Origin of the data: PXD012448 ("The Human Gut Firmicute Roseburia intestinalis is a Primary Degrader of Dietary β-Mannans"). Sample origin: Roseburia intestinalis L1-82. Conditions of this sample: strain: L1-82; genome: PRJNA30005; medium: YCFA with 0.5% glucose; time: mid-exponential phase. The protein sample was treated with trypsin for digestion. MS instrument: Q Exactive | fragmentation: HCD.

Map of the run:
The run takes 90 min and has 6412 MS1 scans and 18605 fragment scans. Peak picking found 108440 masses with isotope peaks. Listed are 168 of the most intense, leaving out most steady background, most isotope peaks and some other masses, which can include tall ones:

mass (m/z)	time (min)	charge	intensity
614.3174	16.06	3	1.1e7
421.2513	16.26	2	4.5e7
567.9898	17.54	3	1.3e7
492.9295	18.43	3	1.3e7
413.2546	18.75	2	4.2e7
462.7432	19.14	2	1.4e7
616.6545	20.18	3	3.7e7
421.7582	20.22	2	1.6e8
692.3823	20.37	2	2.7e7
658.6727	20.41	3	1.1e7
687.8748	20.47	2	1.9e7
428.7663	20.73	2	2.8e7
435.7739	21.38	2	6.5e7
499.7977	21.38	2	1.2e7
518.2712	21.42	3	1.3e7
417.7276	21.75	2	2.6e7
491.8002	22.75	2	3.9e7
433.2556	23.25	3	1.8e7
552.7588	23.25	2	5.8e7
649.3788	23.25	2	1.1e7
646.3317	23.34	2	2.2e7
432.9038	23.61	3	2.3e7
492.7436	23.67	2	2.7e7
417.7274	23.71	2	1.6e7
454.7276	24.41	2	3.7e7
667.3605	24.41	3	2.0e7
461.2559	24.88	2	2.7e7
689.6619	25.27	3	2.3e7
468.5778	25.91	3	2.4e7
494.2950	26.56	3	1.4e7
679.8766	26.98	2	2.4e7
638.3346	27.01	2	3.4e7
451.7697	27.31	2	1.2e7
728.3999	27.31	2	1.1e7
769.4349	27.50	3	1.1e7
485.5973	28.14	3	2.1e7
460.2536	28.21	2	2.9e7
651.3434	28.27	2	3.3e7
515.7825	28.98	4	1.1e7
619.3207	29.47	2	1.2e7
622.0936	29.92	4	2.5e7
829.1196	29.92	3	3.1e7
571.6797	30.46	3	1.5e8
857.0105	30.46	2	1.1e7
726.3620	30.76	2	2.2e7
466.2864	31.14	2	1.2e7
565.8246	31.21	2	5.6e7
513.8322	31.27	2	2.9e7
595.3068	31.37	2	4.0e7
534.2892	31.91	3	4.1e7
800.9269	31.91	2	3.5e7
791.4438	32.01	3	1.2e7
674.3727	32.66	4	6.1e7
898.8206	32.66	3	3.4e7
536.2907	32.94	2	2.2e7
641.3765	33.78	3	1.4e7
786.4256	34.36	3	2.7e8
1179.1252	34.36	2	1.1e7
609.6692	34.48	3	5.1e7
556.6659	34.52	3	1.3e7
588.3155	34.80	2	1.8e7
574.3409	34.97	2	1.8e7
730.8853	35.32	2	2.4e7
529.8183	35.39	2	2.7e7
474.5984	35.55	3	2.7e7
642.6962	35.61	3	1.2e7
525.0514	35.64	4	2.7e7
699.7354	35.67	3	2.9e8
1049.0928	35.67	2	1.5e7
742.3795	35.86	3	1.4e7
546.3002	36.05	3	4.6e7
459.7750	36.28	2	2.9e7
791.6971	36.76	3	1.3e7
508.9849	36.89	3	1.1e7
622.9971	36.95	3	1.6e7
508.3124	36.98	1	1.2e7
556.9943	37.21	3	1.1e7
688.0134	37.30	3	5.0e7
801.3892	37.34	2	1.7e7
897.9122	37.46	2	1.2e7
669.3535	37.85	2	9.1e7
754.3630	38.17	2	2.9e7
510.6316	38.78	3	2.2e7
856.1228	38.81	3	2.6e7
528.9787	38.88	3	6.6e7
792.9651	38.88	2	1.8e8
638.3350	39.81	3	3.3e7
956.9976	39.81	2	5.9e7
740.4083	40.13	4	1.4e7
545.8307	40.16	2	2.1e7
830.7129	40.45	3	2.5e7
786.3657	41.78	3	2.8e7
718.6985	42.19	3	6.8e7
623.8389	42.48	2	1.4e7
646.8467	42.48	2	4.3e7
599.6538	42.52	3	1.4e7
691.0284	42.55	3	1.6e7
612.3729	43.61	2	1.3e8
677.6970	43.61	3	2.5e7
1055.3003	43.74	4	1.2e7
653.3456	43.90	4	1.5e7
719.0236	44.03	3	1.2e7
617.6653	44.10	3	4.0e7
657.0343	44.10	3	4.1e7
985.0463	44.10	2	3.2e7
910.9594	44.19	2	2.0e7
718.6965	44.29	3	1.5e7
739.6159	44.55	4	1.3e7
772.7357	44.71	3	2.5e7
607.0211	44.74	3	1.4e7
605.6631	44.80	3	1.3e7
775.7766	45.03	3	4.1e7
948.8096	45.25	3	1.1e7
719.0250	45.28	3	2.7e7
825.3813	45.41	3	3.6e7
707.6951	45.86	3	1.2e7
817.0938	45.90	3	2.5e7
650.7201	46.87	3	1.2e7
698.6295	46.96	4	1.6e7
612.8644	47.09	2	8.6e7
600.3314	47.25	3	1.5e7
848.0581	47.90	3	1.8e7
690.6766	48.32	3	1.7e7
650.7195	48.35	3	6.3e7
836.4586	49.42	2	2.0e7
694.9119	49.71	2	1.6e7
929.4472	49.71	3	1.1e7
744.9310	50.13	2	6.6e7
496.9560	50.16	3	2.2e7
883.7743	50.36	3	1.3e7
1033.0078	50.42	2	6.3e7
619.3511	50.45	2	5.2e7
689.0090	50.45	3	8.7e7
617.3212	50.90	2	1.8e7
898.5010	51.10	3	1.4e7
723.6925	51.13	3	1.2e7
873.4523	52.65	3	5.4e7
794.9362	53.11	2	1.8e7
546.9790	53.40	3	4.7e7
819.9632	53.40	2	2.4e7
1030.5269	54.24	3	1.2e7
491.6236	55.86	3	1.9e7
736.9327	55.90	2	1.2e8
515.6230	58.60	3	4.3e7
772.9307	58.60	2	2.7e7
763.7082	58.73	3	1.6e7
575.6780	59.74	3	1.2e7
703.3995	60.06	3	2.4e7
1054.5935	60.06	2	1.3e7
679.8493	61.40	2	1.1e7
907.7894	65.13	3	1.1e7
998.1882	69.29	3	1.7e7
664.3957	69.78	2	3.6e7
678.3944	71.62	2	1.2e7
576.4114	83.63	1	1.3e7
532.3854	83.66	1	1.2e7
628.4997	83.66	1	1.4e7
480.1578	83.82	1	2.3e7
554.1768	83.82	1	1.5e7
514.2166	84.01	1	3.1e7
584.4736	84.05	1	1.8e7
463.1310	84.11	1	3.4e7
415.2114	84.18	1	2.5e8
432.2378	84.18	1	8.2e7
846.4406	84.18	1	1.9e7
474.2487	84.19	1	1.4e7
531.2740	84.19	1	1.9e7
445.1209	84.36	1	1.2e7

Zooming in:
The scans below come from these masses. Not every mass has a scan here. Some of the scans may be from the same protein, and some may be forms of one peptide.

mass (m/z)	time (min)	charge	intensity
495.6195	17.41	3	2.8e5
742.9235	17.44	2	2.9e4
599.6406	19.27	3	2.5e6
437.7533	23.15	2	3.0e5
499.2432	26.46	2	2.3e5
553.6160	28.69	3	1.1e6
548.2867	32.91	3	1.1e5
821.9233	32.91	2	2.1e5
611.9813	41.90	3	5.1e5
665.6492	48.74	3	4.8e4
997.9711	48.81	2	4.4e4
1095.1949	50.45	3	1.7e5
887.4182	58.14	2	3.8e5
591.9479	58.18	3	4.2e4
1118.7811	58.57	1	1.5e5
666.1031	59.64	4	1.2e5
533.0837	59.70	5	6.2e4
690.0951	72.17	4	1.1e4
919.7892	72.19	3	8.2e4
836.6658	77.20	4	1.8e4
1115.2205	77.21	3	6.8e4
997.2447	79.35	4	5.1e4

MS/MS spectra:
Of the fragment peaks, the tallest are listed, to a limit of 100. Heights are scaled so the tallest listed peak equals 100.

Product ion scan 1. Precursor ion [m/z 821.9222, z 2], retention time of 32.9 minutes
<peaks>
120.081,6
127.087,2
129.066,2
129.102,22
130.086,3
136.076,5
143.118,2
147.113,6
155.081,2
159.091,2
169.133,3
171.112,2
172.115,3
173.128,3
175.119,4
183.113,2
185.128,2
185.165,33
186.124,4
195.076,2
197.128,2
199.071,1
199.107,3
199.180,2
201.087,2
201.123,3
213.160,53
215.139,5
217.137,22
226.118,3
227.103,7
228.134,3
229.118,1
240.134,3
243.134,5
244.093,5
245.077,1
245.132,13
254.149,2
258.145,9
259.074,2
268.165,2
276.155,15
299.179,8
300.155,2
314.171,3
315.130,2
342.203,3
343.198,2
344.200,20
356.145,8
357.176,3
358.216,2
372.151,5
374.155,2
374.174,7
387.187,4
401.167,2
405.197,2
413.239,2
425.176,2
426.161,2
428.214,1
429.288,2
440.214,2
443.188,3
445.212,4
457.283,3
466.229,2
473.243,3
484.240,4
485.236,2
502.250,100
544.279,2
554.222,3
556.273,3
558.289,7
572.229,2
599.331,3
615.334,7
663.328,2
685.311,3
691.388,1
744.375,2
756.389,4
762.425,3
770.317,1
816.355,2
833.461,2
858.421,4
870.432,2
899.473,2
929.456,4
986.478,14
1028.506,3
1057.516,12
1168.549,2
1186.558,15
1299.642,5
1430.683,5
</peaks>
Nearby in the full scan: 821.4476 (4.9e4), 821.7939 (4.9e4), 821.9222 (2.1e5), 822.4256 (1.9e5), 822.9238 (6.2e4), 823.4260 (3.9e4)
Peptide candidates:
#1 VIMIEAGANEIPEEK	0.99
Source protein: Polyribonucleotide nucleotidyltransferase (pnp, C7GDJ9)
Fragment annotation: 147.113 y1, 276.155 y2, 405.197 y3, 502.250 y4, 615.334 y5, 744.375 y6, 858.421 y7, 929.456 y8, 986.478 y9, 1057.516 y10, 1186.558 y11, 1299.642 y12, 1430.683 y13, 213.160 b2, 344.200 b3, 457.283 b4, 899.473 b9, 1028.506 b10, 129.102 y1-18, 130.086 y1-17, 258.145 y2-18, 387.187 y3-18, 484.240 y4-18, 1168.549 y11-18, 185.165 a2, 429.288 a4, 129.066 AG internal, 199.107 PE-28 internal, 201.087 EA internal, 215.139 IE-28 internal, 217.137 IM-28 internal, 227.103 PE internal, 243.134 IE internal, 244.093 NE internal, 245.132 IM internal, 314.171 IEA internal, 315.130 ANE internal, 356.145 PEE internal, 357.176 NEI internal, 358.216 IMI internal, 372.151 GANE internal, 374.174 MIE internal, 428.214 ANEI internal, 445.212 MIEA internal

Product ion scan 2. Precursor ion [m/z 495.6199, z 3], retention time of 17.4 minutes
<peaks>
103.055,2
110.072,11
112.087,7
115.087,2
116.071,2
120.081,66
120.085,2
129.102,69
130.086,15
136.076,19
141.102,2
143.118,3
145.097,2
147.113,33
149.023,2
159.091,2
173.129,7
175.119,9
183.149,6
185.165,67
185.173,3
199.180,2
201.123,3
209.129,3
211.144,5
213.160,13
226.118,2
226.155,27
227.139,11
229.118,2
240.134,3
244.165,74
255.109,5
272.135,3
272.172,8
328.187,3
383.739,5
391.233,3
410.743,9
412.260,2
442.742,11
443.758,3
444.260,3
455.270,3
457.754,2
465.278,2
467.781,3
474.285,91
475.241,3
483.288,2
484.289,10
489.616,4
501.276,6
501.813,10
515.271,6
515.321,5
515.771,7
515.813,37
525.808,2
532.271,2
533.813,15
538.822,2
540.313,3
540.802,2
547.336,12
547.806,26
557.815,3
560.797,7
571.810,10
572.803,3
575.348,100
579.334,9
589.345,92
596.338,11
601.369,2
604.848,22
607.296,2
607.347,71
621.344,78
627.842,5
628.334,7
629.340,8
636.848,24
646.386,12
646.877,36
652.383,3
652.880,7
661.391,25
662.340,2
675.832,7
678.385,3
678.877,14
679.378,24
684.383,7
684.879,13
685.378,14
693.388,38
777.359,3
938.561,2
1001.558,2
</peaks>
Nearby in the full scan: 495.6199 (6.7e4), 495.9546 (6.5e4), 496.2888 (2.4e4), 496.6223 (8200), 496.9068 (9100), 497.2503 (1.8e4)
Peptide candidates:
#1 VIDRPM[+15.9949]RPLFPK	0.99
Source protein: Polyribonucleotide nucleotidyltransferase (pnp, C7GDJ9)
Fragment annotation: 147.113 y1, 244.165 y2, 391.233 y3, 601.369 y5, 1001.558 y8, 579.334 y9(2+), 636.848 y10(2+), 693.388 y11(2+), 213.160 b2, 328.187 b3, 484.289 b4, 442.742 b7(2+), 547.806 b9(2+), 621.344 b10(2+), 129.102 y1-18, 130.086 y1-17, 226.155 y2-18, 227.139 y2-17, 547.336 y9-64(2+), 604.848 y10-64(2+), 627.842 y10-18(2+), 628.334 y10-17(2+), 661.391 y11-64(2+), 684.383 y11-18(2+), 684.879 y11-17(2+), 185.165 a2, 474.285 precursor-64(3+), 489.616 precursor-18(3+), 112.087 R-17 immonium, 120.081 F immonium, 685.378 y11-17(2+) isotope

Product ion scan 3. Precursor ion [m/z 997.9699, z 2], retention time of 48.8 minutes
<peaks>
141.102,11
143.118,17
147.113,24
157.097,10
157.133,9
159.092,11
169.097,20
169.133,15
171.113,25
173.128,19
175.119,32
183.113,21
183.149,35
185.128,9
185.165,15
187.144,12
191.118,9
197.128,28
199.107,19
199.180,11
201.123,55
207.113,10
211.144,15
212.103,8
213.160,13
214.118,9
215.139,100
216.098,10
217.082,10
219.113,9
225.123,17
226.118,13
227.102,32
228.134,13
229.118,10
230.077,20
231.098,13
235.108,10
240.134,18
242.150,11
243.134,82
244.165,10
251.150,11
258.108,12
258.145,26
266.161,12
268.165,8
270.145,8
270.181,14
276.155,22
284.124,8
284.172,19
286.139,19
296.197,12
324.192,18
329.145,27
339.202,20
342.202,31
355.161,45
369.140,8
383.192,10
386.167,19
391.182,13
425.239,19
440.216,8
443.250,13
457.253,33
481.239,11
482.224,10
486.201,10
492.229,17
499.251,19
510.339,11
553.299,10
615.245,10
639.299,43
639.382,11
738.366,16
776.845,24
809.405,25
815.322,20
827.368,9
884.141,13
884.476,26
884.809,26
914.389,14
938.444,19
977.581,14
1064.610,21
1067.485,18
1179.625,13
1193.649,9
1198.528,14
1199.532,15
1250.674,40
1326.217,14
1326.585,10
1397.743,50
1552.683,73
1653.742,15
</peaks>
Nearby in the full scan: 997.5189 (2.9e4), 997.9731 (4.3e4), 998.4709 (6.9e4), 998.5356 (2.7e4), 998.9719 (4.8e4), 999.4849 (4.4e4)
Peptide candidates:
#1 EIVTPEQMEEAVFTDEK	0.99
Source protein: Polyribonucleotide nucleotidyltransferase (pnp, C7GDJ9)
Fragment annotation: 147.113 y1, 276.155 y2, 391.182 y3, 492.229 y4, 639.299 y5, 738.366 y6, 809.405 y7, 938.444 y8, 1067.485 y9, 1198.528 y10, 1326.585 y11, 1552.683 y13, 776.845 y13(2+), 1653.742 y14, 827.368 y14(2+), 243.134 b2, 342.202 b3, 443.250 b4, 258.145 y2-18, 225.123 b2-18, 324.192 b3-18, 425.239 b4-18, 215.139 a2, 355.161 PEQ internal, 486.201 PEQM internal, 615.245 PEQME internal, 1199.532 y10 isotope

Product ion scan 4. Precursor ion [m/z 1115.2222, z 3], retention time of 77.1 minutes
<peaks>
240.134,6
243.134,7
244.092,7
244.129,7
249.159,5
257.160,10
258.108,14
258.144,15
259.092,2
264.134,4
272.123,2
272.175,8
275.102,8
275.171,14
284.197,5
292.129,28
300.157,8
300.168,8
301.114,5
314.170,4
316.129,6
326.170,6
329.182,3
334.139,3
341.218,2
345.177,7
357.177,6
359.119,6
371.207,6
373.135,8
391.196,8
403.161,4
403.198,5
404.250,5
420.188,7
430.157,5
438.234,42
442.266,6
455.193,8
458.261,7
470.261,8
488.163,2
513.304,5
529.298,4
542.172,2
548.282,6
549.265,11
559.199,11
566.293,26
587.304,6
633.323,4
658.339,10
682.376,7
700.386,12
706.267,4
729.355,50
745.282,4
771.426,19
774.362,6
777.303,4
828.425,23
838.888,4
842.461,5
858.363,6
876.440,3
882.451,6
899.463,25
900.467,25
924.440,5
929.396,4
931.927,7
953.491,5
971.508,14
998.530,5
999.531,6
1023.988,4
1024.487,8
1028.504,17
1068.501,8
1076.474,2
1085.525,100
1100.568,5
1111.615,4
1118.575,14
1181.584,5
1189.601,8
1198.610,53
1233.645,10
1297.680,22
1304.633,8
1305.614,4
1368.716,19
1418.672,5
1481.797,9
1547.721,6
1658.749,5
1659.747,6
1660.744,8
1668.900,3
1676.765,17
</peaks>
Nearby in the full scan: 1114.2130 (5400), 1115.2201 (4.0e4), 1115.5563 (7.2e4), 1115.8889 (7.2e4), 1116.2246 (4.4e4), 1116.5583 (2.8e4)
Peptide candidates:
#1 EITDKLAEAFADNEEWLAVLGEAVYQYQK	0.99
Source protein: Polyribonucleotide nucleotidyltransferase (pnp, C7GDJ9)
Fragment annotation: 275.171 y2, 438.234 y3, 566.293 y4, 729.355 y5, 828.425 y6, 899.463 y7, 1028.504 y8, 1085.525 y9, 1198.610 y10, 1297.680 y11, 1368.716 y12, 1481.797 y13, 243.134 b2, 587.304 b5, 700.386 b6, 771.426 b7, 900.467 b8, 971.508 b9, 1118.575 b10, 1189.601 b11, 1304.633 b12, 1418.672 b13, 1547.721 b14, 774.362 b14(2+), 1676.765 b15, 838.888 b15(2+), 931.927 b16(2+), 1023.988 b18(2+), 257.160 y2-18, 258.144 y2-17, 548.282 y4-18, 549.265 y4-17, 1068.501 y9-17, 1181.584 y10-17, 326.170 b3-18, 682.376 b6-18, 882.451 b8-18, 953.491 b9-18, 1100.568 b10-18, 1658.749 b15-18, 1659.747 b15-17, 244.092 NE internal, 244.129 DK internal, 258.108 GEA internal, 259.092 EE internal, 264.134 YQ-28 internal, 272.123 AEA internal, 272.175 WL-28 internal, 284.197 LAV internal, 292.129 YQ internal, 300.157 LGE internal, 300.168 WL internal, 301.114 ADN internal, 314.170 LAE internal, 316.129 EW internal, 334.139 FAD internal, 341.218 AVLG internal, 345.177 TDK internal, 357.177 GEAV internal, 359.119 DNE internal, 371.207 WLA internal, 373.135 NEE internal, 391.196 VYQ internal, 420.188 QYQ internal, 430.157 ADNE internal, 442.266 KLAE internal, 455.193 YQY internal, 458.261 ITDK internal, 488.163 DNEE internal, 1024.487 b18(2+) isotope, 1660.744 b15-17 isotope

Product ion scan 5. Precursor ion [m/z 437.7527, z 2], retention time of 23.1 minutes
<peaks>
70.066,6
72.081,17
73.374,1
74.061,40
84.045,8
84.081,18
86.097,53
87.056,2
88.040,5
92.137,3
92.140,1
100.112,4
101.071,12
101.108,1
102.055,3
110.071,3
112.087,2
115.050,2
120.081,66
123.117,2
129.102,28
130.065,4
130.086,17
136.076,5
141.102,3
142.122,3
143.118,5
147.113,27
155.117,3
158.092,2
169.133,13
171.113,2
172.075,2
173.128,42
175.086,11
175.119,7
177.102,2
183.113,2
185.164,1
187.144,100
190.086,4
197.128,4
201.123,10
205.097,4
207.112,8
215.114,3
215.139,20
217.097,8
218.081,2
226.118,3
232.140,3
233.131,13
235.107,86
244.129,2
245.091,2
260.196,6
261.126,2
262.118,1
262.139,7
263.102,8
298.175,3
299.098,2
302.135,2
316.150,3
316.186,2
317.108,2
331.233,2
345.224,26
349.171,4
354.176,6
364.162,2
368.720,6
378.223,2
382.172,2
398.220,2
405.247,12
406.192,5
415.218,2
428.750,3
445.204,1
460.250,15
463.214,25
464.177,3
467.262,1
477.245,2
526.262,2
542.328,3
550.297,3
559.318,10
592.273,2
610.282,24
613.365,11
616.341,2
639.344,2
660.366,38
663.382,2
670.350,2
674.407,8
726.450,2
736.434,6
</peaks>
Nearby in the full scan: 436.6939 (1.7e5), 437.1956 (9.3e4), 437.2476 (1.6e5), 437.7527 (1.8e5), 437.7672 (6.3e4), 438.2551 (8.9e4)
Peptide candidates:
#1 TLTVDIGR	0.99
Source protein: Polyribonucleotide nucleotidyltransferase (pnp, C7GDJ9)
Fragment annotation: 175.119 y1, 232.140 y2, 345.224 y3, 460.250 y4, 559.318 y5, 660.366 y6, 215.139 b2, 316.186 b3, 158.092 y1-17, 215.114 y2-17, 378.223 y7-18(2+), 197.128 b2-18, 298.175 b3-18, 74.061 a1, 187.144 a2, 428.750 precursor-18(2+), 316.150 TVD internal, 72.081 V immonium, 86.097 L/I immonium, 88.040 D immonium, 112.087 R-17 immonium
Probably mixed in: DFFGGSDK/2 at m/z 436.69, with 147.113 y1, 262.139 y2, 263.102 b2, 349.171 y3, 406.192 y4, 463.214 y5, 610.282 y6

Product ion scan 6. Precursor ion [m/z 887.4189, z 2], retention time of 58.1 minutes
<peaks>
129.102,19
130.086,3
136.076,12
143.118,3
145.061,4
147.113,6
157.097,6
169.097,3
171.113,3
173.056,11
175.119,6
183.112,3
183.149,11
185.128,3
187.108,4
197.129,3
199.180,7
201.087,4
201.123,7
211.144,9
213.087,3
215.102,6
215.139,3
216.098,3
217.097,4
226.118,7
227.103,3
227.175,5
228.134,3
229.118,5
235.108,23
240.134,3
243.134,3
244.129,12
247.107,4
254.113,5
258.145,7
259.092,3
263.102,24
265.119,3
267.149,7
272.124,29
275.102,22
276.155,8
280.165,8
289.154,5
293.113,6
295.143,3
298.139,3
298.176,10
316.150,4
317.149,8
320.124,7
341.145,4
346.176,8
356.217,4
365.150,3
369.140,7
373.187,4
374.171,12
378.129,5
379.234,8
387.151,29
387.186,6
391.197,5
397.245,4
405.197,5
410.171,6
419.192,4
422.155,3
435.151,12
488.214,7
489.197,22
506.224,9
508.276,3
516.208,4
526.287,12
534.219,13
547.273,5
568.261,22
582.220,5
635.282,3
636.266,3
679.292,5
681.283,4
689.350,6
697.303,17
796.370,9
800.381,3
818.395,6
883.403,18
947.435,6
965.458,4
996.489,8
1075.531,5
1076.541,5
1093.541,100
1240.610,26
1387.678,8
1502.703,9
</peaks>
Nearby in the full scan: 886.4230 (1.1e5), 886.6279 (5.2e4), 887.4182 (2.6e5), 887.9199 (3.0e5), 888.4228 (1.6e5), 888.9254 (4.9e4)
Peptide candidates:
#1 DGVDFFPLSVEYEEK	0.99
Source protein: Polyribonucleotide nucleotidyltransferase (pnp, C7GDJ9)
Fragment annotation: 147.113 y1, 276.155 y2, 405.197 y3, 568.261 y4, 697.303 y5, 796.370 y6, 883.403 y7, 996.489 y8, 1093.541 y9, 547.273 y9(2+), 1240.610 y10, 1387.678 y11, 1502.703 y12, 173.056 b2, 272.124 b3, 387.151 b4, 534.219 b5, 681.283 b6, 129.102 y1-18, 130.086 y1-17, 258.145 y2-18, 387.186 y3-18, 679.292 y5-18, 1075.531 y9-18, 254.113 b3-18, 369.140 b4-18, 516.208 b5-18, 145.061 a2, 244.129 a3, 506.224 a5, 157.097 GV internal, 169.097 SV-18 internal, 183.112 LS-18 internal, 183.149 PL-28 internal, 187.108 SV internal, 201.123 LS internal, 211.144 PL internal, 215.102 VD internal, 229.118 VE internal, 235.108 DF-28 internal, 259.092 EE internal, 263.102 DF internal, 265.119 EY-28 internal, 267.149 FF-28 internal, 275.102 EY-18 internal, 280.165 PLS-18 internal, 293.113 EY internal, 295.143 FF internal, 298.139 SVE-18 internal, 298.176 PLS internal, 316.150 SVE internal, 397.245 PLSV internal, 410.171 DFF internal, 419.192 GVDF internal, 422.155 EYE internal, 526.287 PLSVE internal, 689.350 PLSVEY internal, 136.076 Y immonium, 1076.541 y9-18 isotope

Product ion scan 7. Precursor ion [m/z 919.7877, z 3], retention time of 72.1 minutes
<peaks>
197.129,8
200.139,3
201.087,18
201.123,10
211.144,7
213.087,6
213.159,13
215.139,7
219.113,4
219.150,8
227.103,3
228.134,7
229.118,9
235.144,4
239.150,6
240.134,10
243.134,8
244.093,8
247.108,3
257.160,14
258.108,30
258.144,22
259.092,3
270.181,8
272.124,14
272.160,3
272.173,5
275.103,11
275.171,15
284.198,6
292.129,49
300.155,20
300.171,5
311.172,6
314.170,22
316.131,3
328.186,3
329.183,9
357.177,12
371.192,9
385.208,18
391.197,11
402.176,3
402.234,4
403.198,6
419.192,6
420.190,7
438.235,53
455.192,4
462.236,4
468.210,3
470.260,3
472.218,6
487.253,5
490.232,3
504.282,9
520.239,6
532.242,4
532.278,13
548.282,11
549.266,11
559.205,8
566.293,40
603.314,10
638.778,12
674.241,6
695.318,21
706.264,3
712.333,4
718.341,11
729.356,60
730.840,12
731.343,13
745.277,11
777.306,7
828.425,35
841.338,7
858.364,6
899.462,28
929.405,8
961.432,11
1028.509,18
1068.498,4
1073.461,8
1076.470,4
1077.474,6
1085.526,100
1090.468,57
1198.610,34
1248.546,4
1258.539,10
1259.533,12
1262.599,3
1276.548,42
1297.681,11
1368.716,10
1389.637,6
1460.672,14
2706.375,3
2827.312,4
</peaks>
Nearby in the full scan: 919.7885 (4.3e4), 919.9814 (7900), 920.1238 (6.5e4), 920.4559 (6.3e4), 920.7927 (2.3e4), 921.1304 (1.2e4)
Relative to scan 4, the neutral mass is about 586.30 Da lighter. Shared peaks include scan 4's y5, y6, y7, y8, y9, y10, y11 and y12. Moved by the same mass: scan 4's b8 to 314.170 (b3 here), b9 to 385.208 (b4 here), b10 to 532.278 (b5 here), b12 to 718.341 (b7 here), b14 to 961.432 (b9 here).
Peptide candidates:
#1 LAEAFADNEEWLAVLGEAVYQYQK	0.99
Source protein: Polyribonucleotide nucleotidyltransferase (pnp, C7GDJ9)
Fragment annotation: 275.171 y2, 438.235 y3, 566.293 y4, 729.356 y5, 828.425 y6, 899.462 y7, 1028.509 y8, 1085.526 y9, 1198.610 y10, 1297.681 y11, 1368.716 y12, 314.170 b3, 385.208 b4, 532.278 b5, 603.314 b6, 718.341 b7, 961.432 b9, 1090.468 b10, 1276.548 b11, 1389.637 b12, 1460.672 b13, 257.160 y2-18, 258.144 y2-17, 548.282 y4-18, 549.266 y4-17, 712.333 y5-17, 1068.498 y9-17, 1258.539 b11-18, 1259.533 b11-17, 504.282 a5, 1248.546 a11, 201.087 AE internal, 213.159 VL internal, 219.113 AF internal, 244.093 NE internal, 258.108 GEA internal, 259.092 EE internal, 270.181 VLG internal, 272.124 AEA internal, 284.198 LAV internal, 292.129 YQ internal, 300.155 LGE internal, 300.171 WL internal, 316.131 EW internal, 357.177 GEAV internal, 371.192 LGEA internal, 391.197 VYQ internal, 419.192 AEAF internal, 420.190 QYQ internal, 455.192 YQY internal, 462.236 AVYQ internal

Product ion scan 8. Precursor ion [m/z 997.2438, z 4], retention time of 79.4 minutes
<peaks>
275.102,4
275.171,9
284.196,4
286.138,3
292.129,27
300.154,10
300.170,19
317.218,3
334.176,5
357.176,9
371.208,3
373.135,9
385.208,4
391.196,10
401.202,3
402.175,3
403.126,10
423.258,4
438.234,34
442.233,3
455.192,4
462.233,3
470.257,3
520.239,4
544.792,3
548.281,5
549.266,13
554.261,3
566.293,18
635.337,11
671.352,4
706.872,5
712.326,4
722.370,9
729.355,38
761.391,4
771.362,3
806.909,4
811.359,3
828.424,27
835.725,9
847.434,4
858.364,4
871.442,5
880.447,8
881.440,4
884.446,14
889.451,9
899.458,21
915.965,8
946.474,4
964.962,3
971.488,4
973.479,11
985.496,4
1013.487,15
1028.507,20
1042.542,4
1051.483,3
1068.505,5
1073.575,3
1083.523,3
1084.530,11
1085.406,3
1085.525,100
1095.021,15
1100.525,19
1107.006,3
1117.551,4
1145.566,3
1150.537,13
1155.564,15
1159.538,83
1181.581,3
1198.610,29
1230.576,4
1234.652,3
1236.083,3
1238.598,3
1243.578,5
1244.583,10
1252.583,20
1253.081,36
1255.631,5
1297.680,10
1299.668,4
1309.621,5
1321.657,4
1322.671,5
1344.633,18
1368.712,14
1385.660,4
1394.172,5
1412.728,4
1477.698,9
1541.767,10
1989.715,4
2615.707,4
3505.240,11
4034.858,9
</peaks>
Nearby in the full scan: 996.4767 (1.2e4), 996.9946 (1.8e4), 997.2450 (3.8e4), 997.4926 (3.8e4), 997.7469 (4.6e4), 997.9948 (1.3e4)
Peptide candidates:
#1 EENIREITDKLAEAFADNEEWLAVLGEAVYQYQK at M+1	0.99
Source protein: Polyribonucleotide nucleotidyltransferase (pnp, C7GDJ9)
Fragment annotation: 275.171 y2, 438.234 y3, 566.293 y4, 729.355 y5, 828.424 y6, 899.458 y7, 1028.507 y8, 1085.525 y9, 1198.610 y10, 1297.680 y11, 1368.712 y12, 373.135 b3, 771.362 b6, 884.446 b7, 985.496 b8, 1100.525 b9, 671.352 b11(2+), 1412.728 b12, 706.872 b12(2+), 1541.767 b13, 806.909 b14(2+), 880.447 b15(2+), 915.965 b16(2+), 973.479 b17(2+), 1095.021 b19(2+), 1159.538 b20(2+), 1252.583 b21(2+), 1344.633 b23(2+), 1394.172 b24(2+), 548.281 y4-18, 549.266 y4-17, 712.326 y5-17, 1068.505 y9-17, 1181.581 y10-17, 871.442 b15-18(2+), 964.962 b17-17(2+), 1150.537 b20-18(2+), 1243.578 b21-18(2+), 1385.660 b24-17(2+), 284.196 LAV internal, 292.129 YQ internal, 300.154 LGE internal, 300.170 WL internal, 334.176 AVY internal, 357.176 ENI internal, 371.208 WLA internal, 385.208 LAEA internal, 391.196 VYQ internal, 455.192 YQY internal, 462.233 AVYQ internal, 554.261 VYQY internal, 1253.081 b21(2+) isotope

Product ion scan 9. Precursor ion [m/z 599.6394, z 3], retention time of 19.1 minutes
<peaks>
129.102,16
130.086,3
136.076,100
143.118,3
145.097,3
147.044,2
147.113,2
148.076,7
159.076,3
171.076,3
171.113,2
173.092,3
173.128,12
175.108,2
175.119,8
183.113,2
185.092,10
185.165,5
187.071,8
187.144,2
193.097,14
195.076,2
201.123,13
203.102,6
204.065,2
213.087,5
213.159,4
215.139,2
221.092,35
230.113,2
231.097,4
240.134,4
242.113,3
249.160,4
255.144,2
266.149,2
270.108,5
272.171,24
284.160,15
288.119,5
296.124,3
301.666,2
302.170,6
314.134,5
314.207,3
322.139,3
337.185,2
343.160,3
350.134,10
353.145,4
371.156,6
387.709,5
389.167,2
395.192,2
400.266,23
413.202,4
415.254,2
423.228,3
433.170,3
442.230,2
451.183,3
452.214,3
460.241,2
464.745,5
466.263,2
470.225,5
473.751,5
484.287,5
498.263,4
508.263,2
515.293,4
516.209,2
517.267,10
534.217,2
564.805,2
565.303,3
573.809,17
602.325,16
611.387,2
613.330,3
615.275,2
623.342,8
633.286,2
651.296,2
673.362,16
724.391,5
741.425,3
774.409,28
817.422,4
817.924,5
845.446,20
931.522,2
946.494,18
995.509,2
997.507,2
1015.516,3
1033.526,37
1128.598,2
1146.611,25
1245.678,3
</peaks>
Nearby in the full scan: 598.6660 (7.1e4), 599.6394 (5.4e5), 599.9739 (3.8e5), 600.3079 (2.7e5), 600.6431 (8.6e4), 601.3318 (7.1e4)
Peptide candidates:
#1 YGETTVLSTATASDKPR	0.99
Source protein: Polyribonucleotide nucleotidyltransferase (pnp, C7GDJ9)
Fragment annotation: 175.119 y1, 272.171 y2, 400.266 y3, 515.293 y4, 602.325 y5, 301.666 y5(2+), 673.362 y6, 337.185 y6(2+), 774.409 y7, 387.709 y7(2+), 845.446 y8, 423.228 y8(2+), 946.494 y9, 473.751 y9(2+), 1033.526 y10, 517.267 y10(2+), 1146.611 y11, 573.809 y11(2+), 1245.678 y12, 623.342 y12(2+), 724.391 y14(2+), 817.422 y16(2+), 221.092 b2, 350.134 b3, 451.183 b4, 651.296 b6, 255.144 y2-17, 498.263 y4-17, 464.745 y9-18(2+), 1015.516 y10-18, 508.263 y10-18(2+), 1128.598 y11-18, 564.805 y11-18(2+), 433.170 b4-18, 534.217 b5-18, 633.286 b6-18, 193.097 a2, 322.139 a3, 145.097 TA-28 internal, 159.076 AS internal, 173.092 TA internal, 173.128 TV-28 internal, 175.108 TT-28 internal, 183.113 TV-18 internal, 185.092 TT-18 internal, 185.165 VL-28 internal, 187.071 GE internal, 201.123 TV internal, 203.102 TT internal, 213.087 ET-18 internal, 213.159 VL internal, 231.097 ET internal, 270.108 GET-18 internal, 284.160 TTV-18 internal, 288.119 GET internal, 302.170 TTV internal, 314.207 TVL internal, 389.167 GETT internal, 415.254 TTVL internal, 136.076 Y immonium, 565.303 y11-18(2+) isotope, 817.924 y16(2+) isotope

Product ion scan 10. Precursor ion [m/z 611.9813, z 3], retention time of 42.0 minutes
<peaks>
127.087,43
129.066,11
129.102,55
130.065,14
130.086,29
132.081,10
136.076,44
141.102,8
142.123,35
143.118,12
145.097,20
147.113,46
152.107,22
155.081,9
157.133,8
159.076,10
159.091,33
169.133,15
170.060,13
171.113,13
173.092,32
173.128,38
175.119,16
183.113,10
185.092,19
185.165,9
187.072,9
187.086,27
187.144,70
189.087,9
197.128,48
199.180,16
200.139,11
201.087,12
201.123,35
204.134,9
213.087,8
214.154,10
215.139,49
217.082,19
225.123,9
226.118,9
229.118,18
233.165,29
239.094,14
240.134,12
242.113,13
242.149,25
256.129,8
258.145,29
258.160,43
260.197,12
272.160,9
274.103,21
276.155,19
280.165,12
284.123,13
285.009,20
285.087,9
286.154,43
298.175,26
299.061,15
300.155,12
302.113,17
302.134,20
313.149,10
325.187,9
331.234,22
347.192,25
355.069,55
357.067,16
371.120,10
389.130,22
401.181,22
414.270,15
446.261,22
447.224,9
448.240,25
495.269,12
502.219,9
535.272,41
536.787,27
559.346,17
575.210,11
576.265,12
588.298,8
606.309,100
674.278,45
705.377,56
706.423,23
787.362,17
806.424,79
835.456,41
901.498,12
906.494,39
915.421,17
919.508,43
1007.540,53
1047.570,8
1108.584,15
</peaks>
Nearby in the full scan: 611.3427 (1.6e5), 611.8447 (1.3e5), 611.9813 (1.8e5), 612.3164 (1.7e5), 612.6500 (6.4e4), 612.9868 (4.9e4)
Peptide candidates:
#1 VWDTGDLQLTVASTAEK	0.99
Source protein: Polyribonucleotide nucleotidyltransferase (pnp, C7GDJ9)
Fragment annotation: 147.113 y1, 276.155 y2, 347.192 y3, 448.240 y4, 535.272 y5, 606.309 y6, 705.377 y7, 806.424 y8, 919.508 y9, 1047.570 y10, 286.154 b2, 401.181 b3, 674.278 b6, 787.362 b7, 915.421 b8, 129.102 y1-18, 130.086 y1-17, 258.145 y2-18, 588.298 y6-18, 901.498 y9-18, 258.160 a2, 272.160 TVA internal, 274.103 DTG internal, 284.123 TAE-18 internal, 302.134 TAE internal, 389.130 DTGD internal, 159.091 W immonium
Probably mixed in: LTTAEFIDAIK/2 at m/z 611.34, with 215.139 b2, 260.197 y2, 331.234 y3, 446.261 y4, 559.346 y5, 835.456 y7, 906.494 y8, 1007.540 y9, 1108.584 y10

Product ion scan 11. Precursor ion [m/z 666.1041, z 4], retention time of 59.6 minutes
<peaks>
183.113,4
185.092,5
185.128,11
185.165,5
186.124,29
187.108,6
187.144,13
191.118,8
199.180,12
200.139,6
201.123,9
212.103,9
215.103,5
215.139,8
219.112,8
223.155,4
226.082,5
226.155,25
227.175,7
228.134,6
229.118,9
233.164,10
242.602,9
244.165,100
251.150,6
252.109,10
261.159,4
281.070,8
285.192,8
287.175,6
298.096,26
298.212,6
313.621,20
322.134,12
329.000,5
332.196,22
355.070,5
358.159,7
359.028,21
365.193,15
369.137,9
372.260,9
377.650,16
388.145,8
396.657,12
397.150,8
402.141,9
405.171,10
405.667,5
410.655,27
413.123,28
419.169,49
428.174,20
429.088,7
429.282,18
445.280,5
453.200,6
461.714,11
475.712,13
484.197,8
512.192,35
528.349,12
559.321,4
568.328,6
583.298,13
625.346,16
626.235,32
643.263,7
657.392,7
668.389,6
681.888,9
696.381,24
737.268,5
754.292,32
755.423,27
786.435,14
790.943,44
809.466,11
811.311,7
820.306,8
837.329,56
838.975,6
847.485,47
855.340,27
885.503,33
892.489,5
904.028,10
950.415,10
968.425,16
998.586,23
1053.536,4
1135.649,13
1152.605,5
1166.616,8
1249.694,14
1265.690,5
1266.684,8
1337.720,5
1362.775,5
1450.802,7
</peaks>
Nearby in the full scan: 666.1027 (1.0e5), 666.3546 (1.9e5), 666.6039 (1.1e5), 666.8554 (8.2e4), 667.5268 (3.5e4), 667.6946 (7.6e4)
Peptide candidates:
#1 C[+57.0215]HDVNQTIIAFINHIVEEVGKPK	0.99
Source protein: Polyribonucleotide nucleotidyltransferase (pnp, C7GDJ9)
Fragment annotation: 244.165 y2, 372.260 y3, 429.282 y4, 528.349 y5, 657.392 y6, 786.435 y7, 885.503 y8, 998.586 y9, 1135.649 y10, 568.328 y10(2+), 1249.694 y11, 625.346 y11(2+), 1362.775 y12, 681.888 y12(2+), 755.423 y13(2+), 790.943 y14(2+), 847.485 y15(2+), 904.028 y16(2+), 298.096 b2, 413.123 b3, 512.192 b4, 626.235 b5, 313.621 b5(2+), 754.292 b6, 377.650 b6(2+), 855.340 b7, 428.174 b7(2+), 968.425 b8, 226.155 y2-18, 559.321 y10-18(2+), 838.975 y15-17(2+), 737.268 b6-17, 369.137 b6-17(2+), 837.329 b7-18, 419.169 b7-18(2+), 950.415 b8-18, 475.712 b8-18(2+), 484.197 a4, 185.128 IA internal, 186.124 GK internal, 187.108 DV-28 internal, 187.144 TI-28 internal, 191.118 AF-28 internal, 199.180 II-28 internal, 200.139 IN-28 internal, 201.123 VE-28 internal, 215.103 DV internal, 215.139 TI internal, 219.112 AF internal, 223.155 HI-28 internal, 227.175 II internal, 228.134 IN internal, 229.118 VE internal, 233.164 FI-28 internal, 251.150 HI internal, 252.109 NH internal, 261.159 FI internal, 285.192 VGK internal, 298.212 IIA internal, 332.196 IAF internal, 358.159 VEE internal, 365.193 INH internal, 445.280 IIAF internal

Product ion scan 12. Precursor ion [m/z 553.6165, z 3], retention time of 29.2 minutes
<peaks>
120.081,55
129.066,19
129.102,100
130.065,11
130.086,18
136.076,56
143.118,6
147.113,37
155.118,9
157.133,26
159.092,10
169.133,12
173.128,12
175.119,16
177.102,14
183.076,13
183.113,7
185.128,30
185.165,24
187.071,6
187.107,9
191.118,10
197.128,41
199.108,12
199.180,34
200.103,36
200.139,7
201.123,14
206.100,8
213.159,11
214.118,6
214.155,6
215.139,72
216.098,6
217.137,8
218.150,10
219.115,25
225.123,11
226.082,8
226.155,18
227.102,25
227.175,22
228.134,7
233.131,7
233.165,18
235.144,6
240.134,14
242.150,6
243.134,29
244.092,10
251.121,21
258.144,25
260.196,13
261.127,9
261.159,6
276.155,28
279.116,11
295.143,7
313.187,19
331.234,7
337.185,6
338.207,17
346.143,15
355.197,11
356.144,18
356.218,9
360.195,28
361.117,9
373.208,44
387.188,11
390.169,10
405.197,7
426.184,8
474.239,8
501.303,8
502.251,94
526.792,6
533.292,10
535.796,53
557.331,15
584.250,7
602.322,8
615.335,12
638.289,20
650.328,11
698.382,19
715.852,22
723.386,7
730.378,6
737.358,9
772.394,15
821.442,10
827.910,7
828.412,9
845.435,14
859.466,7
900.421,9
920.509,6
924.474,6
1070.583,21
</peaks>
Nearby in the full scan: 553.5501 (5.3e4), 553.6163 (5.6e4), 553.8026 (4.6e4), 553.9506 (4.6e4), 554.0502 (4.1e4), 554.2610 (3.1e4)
Relative to scan 1, this peptide measures about 16.00 Da heavier. Shared peaks include that scan's b2, y1, y2, y3, y4 and y5. Shifted by that mass: that scan's b3 to 360.195.
Peptide candidates:
#1 VIM[+15.9949]IEAGANEIPEEK	0.99
Source protein: Polyribonucleotide nucleotidyltransferase (pnp, C7GDJ9)
Fragment annotation: 147.113 y1, 276.155 y2, 405.197 y3, 502.251 y4, 615.335 y5, 650.328 y12(2+), 213.159 b2, 360.195 b3, 602.322 b5, 730.378 b7, 129.102 y1-18, 130.086 y1-17, 258.144 y2-18, 387.188 y3-18, 185.165 a2
Probably mixed in: LAVTYPEIAK/2 at m/z 552.82, with 185.128 b2, 218.150 y2, 331.234 y3, 557.331 y5, 821.442 y7, 920.509 y8

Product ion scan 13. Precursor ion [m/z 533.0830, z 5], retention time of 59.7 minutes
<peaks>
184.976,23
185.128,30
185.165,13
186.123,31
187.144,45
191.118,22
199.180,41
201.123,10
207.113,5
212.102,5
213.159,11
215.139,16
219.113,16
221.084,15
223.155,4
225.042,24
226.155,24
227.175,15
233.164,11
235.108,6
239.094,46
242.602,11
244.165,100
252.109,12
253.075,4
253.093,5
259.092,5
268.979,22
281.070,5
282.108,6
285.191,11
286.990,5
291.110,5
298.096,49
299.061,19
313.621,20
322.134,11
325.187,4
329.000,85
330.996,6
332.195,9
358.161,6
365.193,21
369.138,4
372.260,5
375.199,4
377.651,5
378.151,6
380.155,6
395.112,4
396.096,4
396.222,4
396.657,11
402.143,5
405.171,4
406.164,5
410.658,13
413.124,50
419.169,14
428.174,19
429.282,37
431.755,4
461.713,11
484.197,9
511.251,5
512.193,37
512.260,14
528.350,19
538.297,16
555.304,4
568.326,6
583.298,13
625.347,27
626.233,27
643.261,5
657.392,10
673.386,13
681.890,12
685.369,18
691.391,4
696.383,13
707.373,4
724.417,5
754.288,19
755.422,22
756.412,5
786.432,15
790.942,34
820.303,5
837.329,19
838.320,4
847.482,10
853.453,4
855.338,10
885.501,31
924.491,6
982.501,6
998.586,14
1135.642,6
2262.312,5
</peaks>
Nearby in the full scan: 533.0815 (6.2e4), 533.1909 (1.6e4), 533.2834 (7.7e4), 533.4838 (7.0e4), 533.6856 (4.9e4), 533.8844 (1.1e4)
Same neutral mass as scan 11, in a different charge state and at about the same time. Recurring here: that scan's y9, y10, y10(2+), y11(2+), y12(2+), y13(2+), y14(2+) and y15(2+).
Peptide candidates:
#1 C[+57.0215]HDVNQTIIAFINHIVEEVGKPK	0.99
Source protein: Polyribonucleotide nucleotidyltransferase (pnp, C7GDJ9)
Fragment annotation: 244.165 y2, 372.260 y3, 429.282 y4, 528.350 y5, 657.392 y6, 786.432 y7, 885.501 y8, 998.586 y9, 1135.642 y10, 568.326 y10(2+), 625.347 y11(2+), 681.890 y12(2+), 755.422 y13(2+), 790.942 y14(2+), 847.482 y15(2+), 298.096 b2, 413.124 b3, 512.193 b4, 626.233 b5, 313.621 b5(2+), 754.288 b6, 377.651 b6(2+), 855.338 b7, 428.174 b7(2+), 226.155 y2-18, 395.112 b3-18, 369.138 b6-17(2+), 837.329 b7-18, 838.320 b7-17, 419.169 b7-18(2+), 484.197 a4, 185.128 IA internal, 185.165 IV-28 internal, 186.123 GK internal, 187.144 TI-28 internal, 191.118 AF-28 internal, 199.180 II-28 internal, 213.159 IV internal, 215.139 TI internal, 219.113 AF internal, 227.175 II internal, 252.109 NH internal, 253.093 HD internal, 259.092 EE internal, 285.191 VGK internal, 332.195 IAF internal, 358.161 VEE internal, 365.193 INH internal, 375.199 FIN internal, 512.260 FINH internal

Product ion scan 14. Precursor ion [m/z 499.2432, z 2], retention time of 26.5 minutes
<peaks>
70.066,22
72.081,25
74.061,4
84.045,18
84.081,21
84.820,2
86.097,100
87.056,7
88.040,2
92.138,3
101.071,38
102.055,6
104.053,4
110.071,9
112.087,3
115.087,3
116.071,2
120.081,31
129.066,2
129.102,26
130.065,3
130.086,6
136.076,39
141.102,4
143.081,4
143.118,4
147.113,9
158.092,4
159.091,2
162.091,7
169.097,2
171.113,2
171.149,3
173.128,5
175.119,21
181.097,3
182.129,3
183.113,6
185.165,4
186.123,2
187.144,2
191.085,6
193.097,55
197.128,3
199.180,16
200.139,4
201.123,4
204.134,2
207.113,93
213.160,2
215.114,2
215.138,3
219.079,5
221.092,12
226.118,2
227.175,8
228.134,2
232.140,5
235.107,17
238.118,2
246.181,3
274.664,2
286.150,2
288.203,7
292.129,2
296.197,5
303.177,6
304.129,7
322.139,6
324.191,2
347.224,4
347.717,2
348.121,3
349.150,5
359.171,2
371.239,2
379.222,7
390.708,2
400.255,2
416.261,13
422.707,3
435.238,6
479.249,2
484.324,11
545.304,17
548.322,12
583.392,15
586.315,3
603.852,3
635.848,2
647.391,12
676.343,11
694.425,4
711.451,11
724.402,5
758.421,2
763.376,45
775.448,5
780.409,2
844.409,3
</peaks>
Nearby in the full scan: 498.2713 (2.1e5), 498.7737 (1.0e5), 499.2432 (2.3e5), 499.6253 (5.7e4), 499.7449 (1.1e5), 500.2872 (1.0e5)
Peptide candidates:
#1 SFSMELAGR	0.99
Source protein: Polyribonucleotide nucleotidyltransferase (pnp, C7GDJ9)
Fragment annotation: 175.119 y1, 232.140 y2, 303.177 y3, 416.261 y4, 545.304 y5, 676.343 y6, 763.376 y7, 235.107 b2, 322.139 b3, 158.092 y1-17, 215.114 y2-17, 286.150 y3-17, 304.129 b3-18, 207.113 a2, 348.121 SME internal, 84.045 E-18 immonium, 86.097 L/I immonium, 102.055 E immonium, 104.053 M immonium, 112.087 R-17 immonium, 120.081 F immonium
Probably mixed in: GYQVLM[+15.9949]IR/2 at m/z 498.27, with 221.092 b2, 288.203 y2, 349.150 b3, 435.238 y3, 548.322 y4, 647.391 y5, 775.448 y6

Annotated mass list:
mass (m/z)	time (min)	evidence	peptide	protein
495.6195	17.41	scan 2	VIDRPM[+15.9949]RPLFPK	pnp
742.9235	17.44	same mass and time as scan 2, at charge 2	VIDRPM[+15.9949]RPLFPK	pnp
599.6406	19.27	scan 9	YGETTVLSTATASDKPR	pnp
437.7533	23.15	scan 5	TLTVDIGR	pnp
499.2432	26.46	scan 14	SFSMELAGR	pnp
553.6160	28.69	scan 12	VIM[+15.9949]IEAGANEIPEEK	pnp
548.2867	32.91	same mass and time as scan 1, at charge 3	VIMIEAGANEIPEEK	pnp
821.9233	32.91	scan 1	VIMIEAGANEIPEEK	pnp
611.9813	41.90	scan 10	VWDTGDLQLTVASTAEK	pnp
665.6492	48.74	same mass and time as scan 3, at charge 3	EIVTPEQMEEAVFTDEK	pnp
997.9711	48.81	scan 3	EIVTPEQMEEAVFTDEK	pnp
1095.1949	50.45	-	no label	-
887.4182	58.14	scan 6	DGVDFFPLSVEYEEK	pnp
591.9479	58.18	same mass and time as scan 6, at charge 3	DGVDFFPLSVEYEEK	pnp
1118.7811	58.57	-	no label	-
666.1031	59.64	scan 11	C[+57.0215]HDVNQTIIAFINHIVEEVGKPK	pnp
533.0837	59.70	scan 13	C[+57.0215]HDVNQTIIAFINHIVEEVGKPK	pnp
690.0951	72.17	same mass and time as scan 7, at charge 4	LAEAFADNEEWLAVLGEAVYQYQK	pnp
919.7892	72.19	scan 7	LAEAFADNEEWLAVLGEAVYQYQK	pnp
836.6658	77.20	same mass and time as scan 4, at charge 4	EITDKLAEAFADNEEWLAVLGEAVYQYQK	pnp
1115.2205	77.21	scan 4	EITDKLAEAFADNEEWLAVLGEAVYQYQK	pnp
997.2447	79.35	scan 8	EENIREITDKLAEAFADNEEWLAVLGEAVYQYQK at M+1	pnp

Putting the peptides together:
- Scans 1, 2, 3, 4, 5, 6, 7, 8, 9, 10, 11, 12, 13 and 14: 12 peptides of Polyribonucleotide nucleotidyltransferase (pnp, C7GDJ9). These scans cover residues 26-42, 55-86, 114-125, 189-220, 228-250, 268-284 and 288-321 of its 719 residues.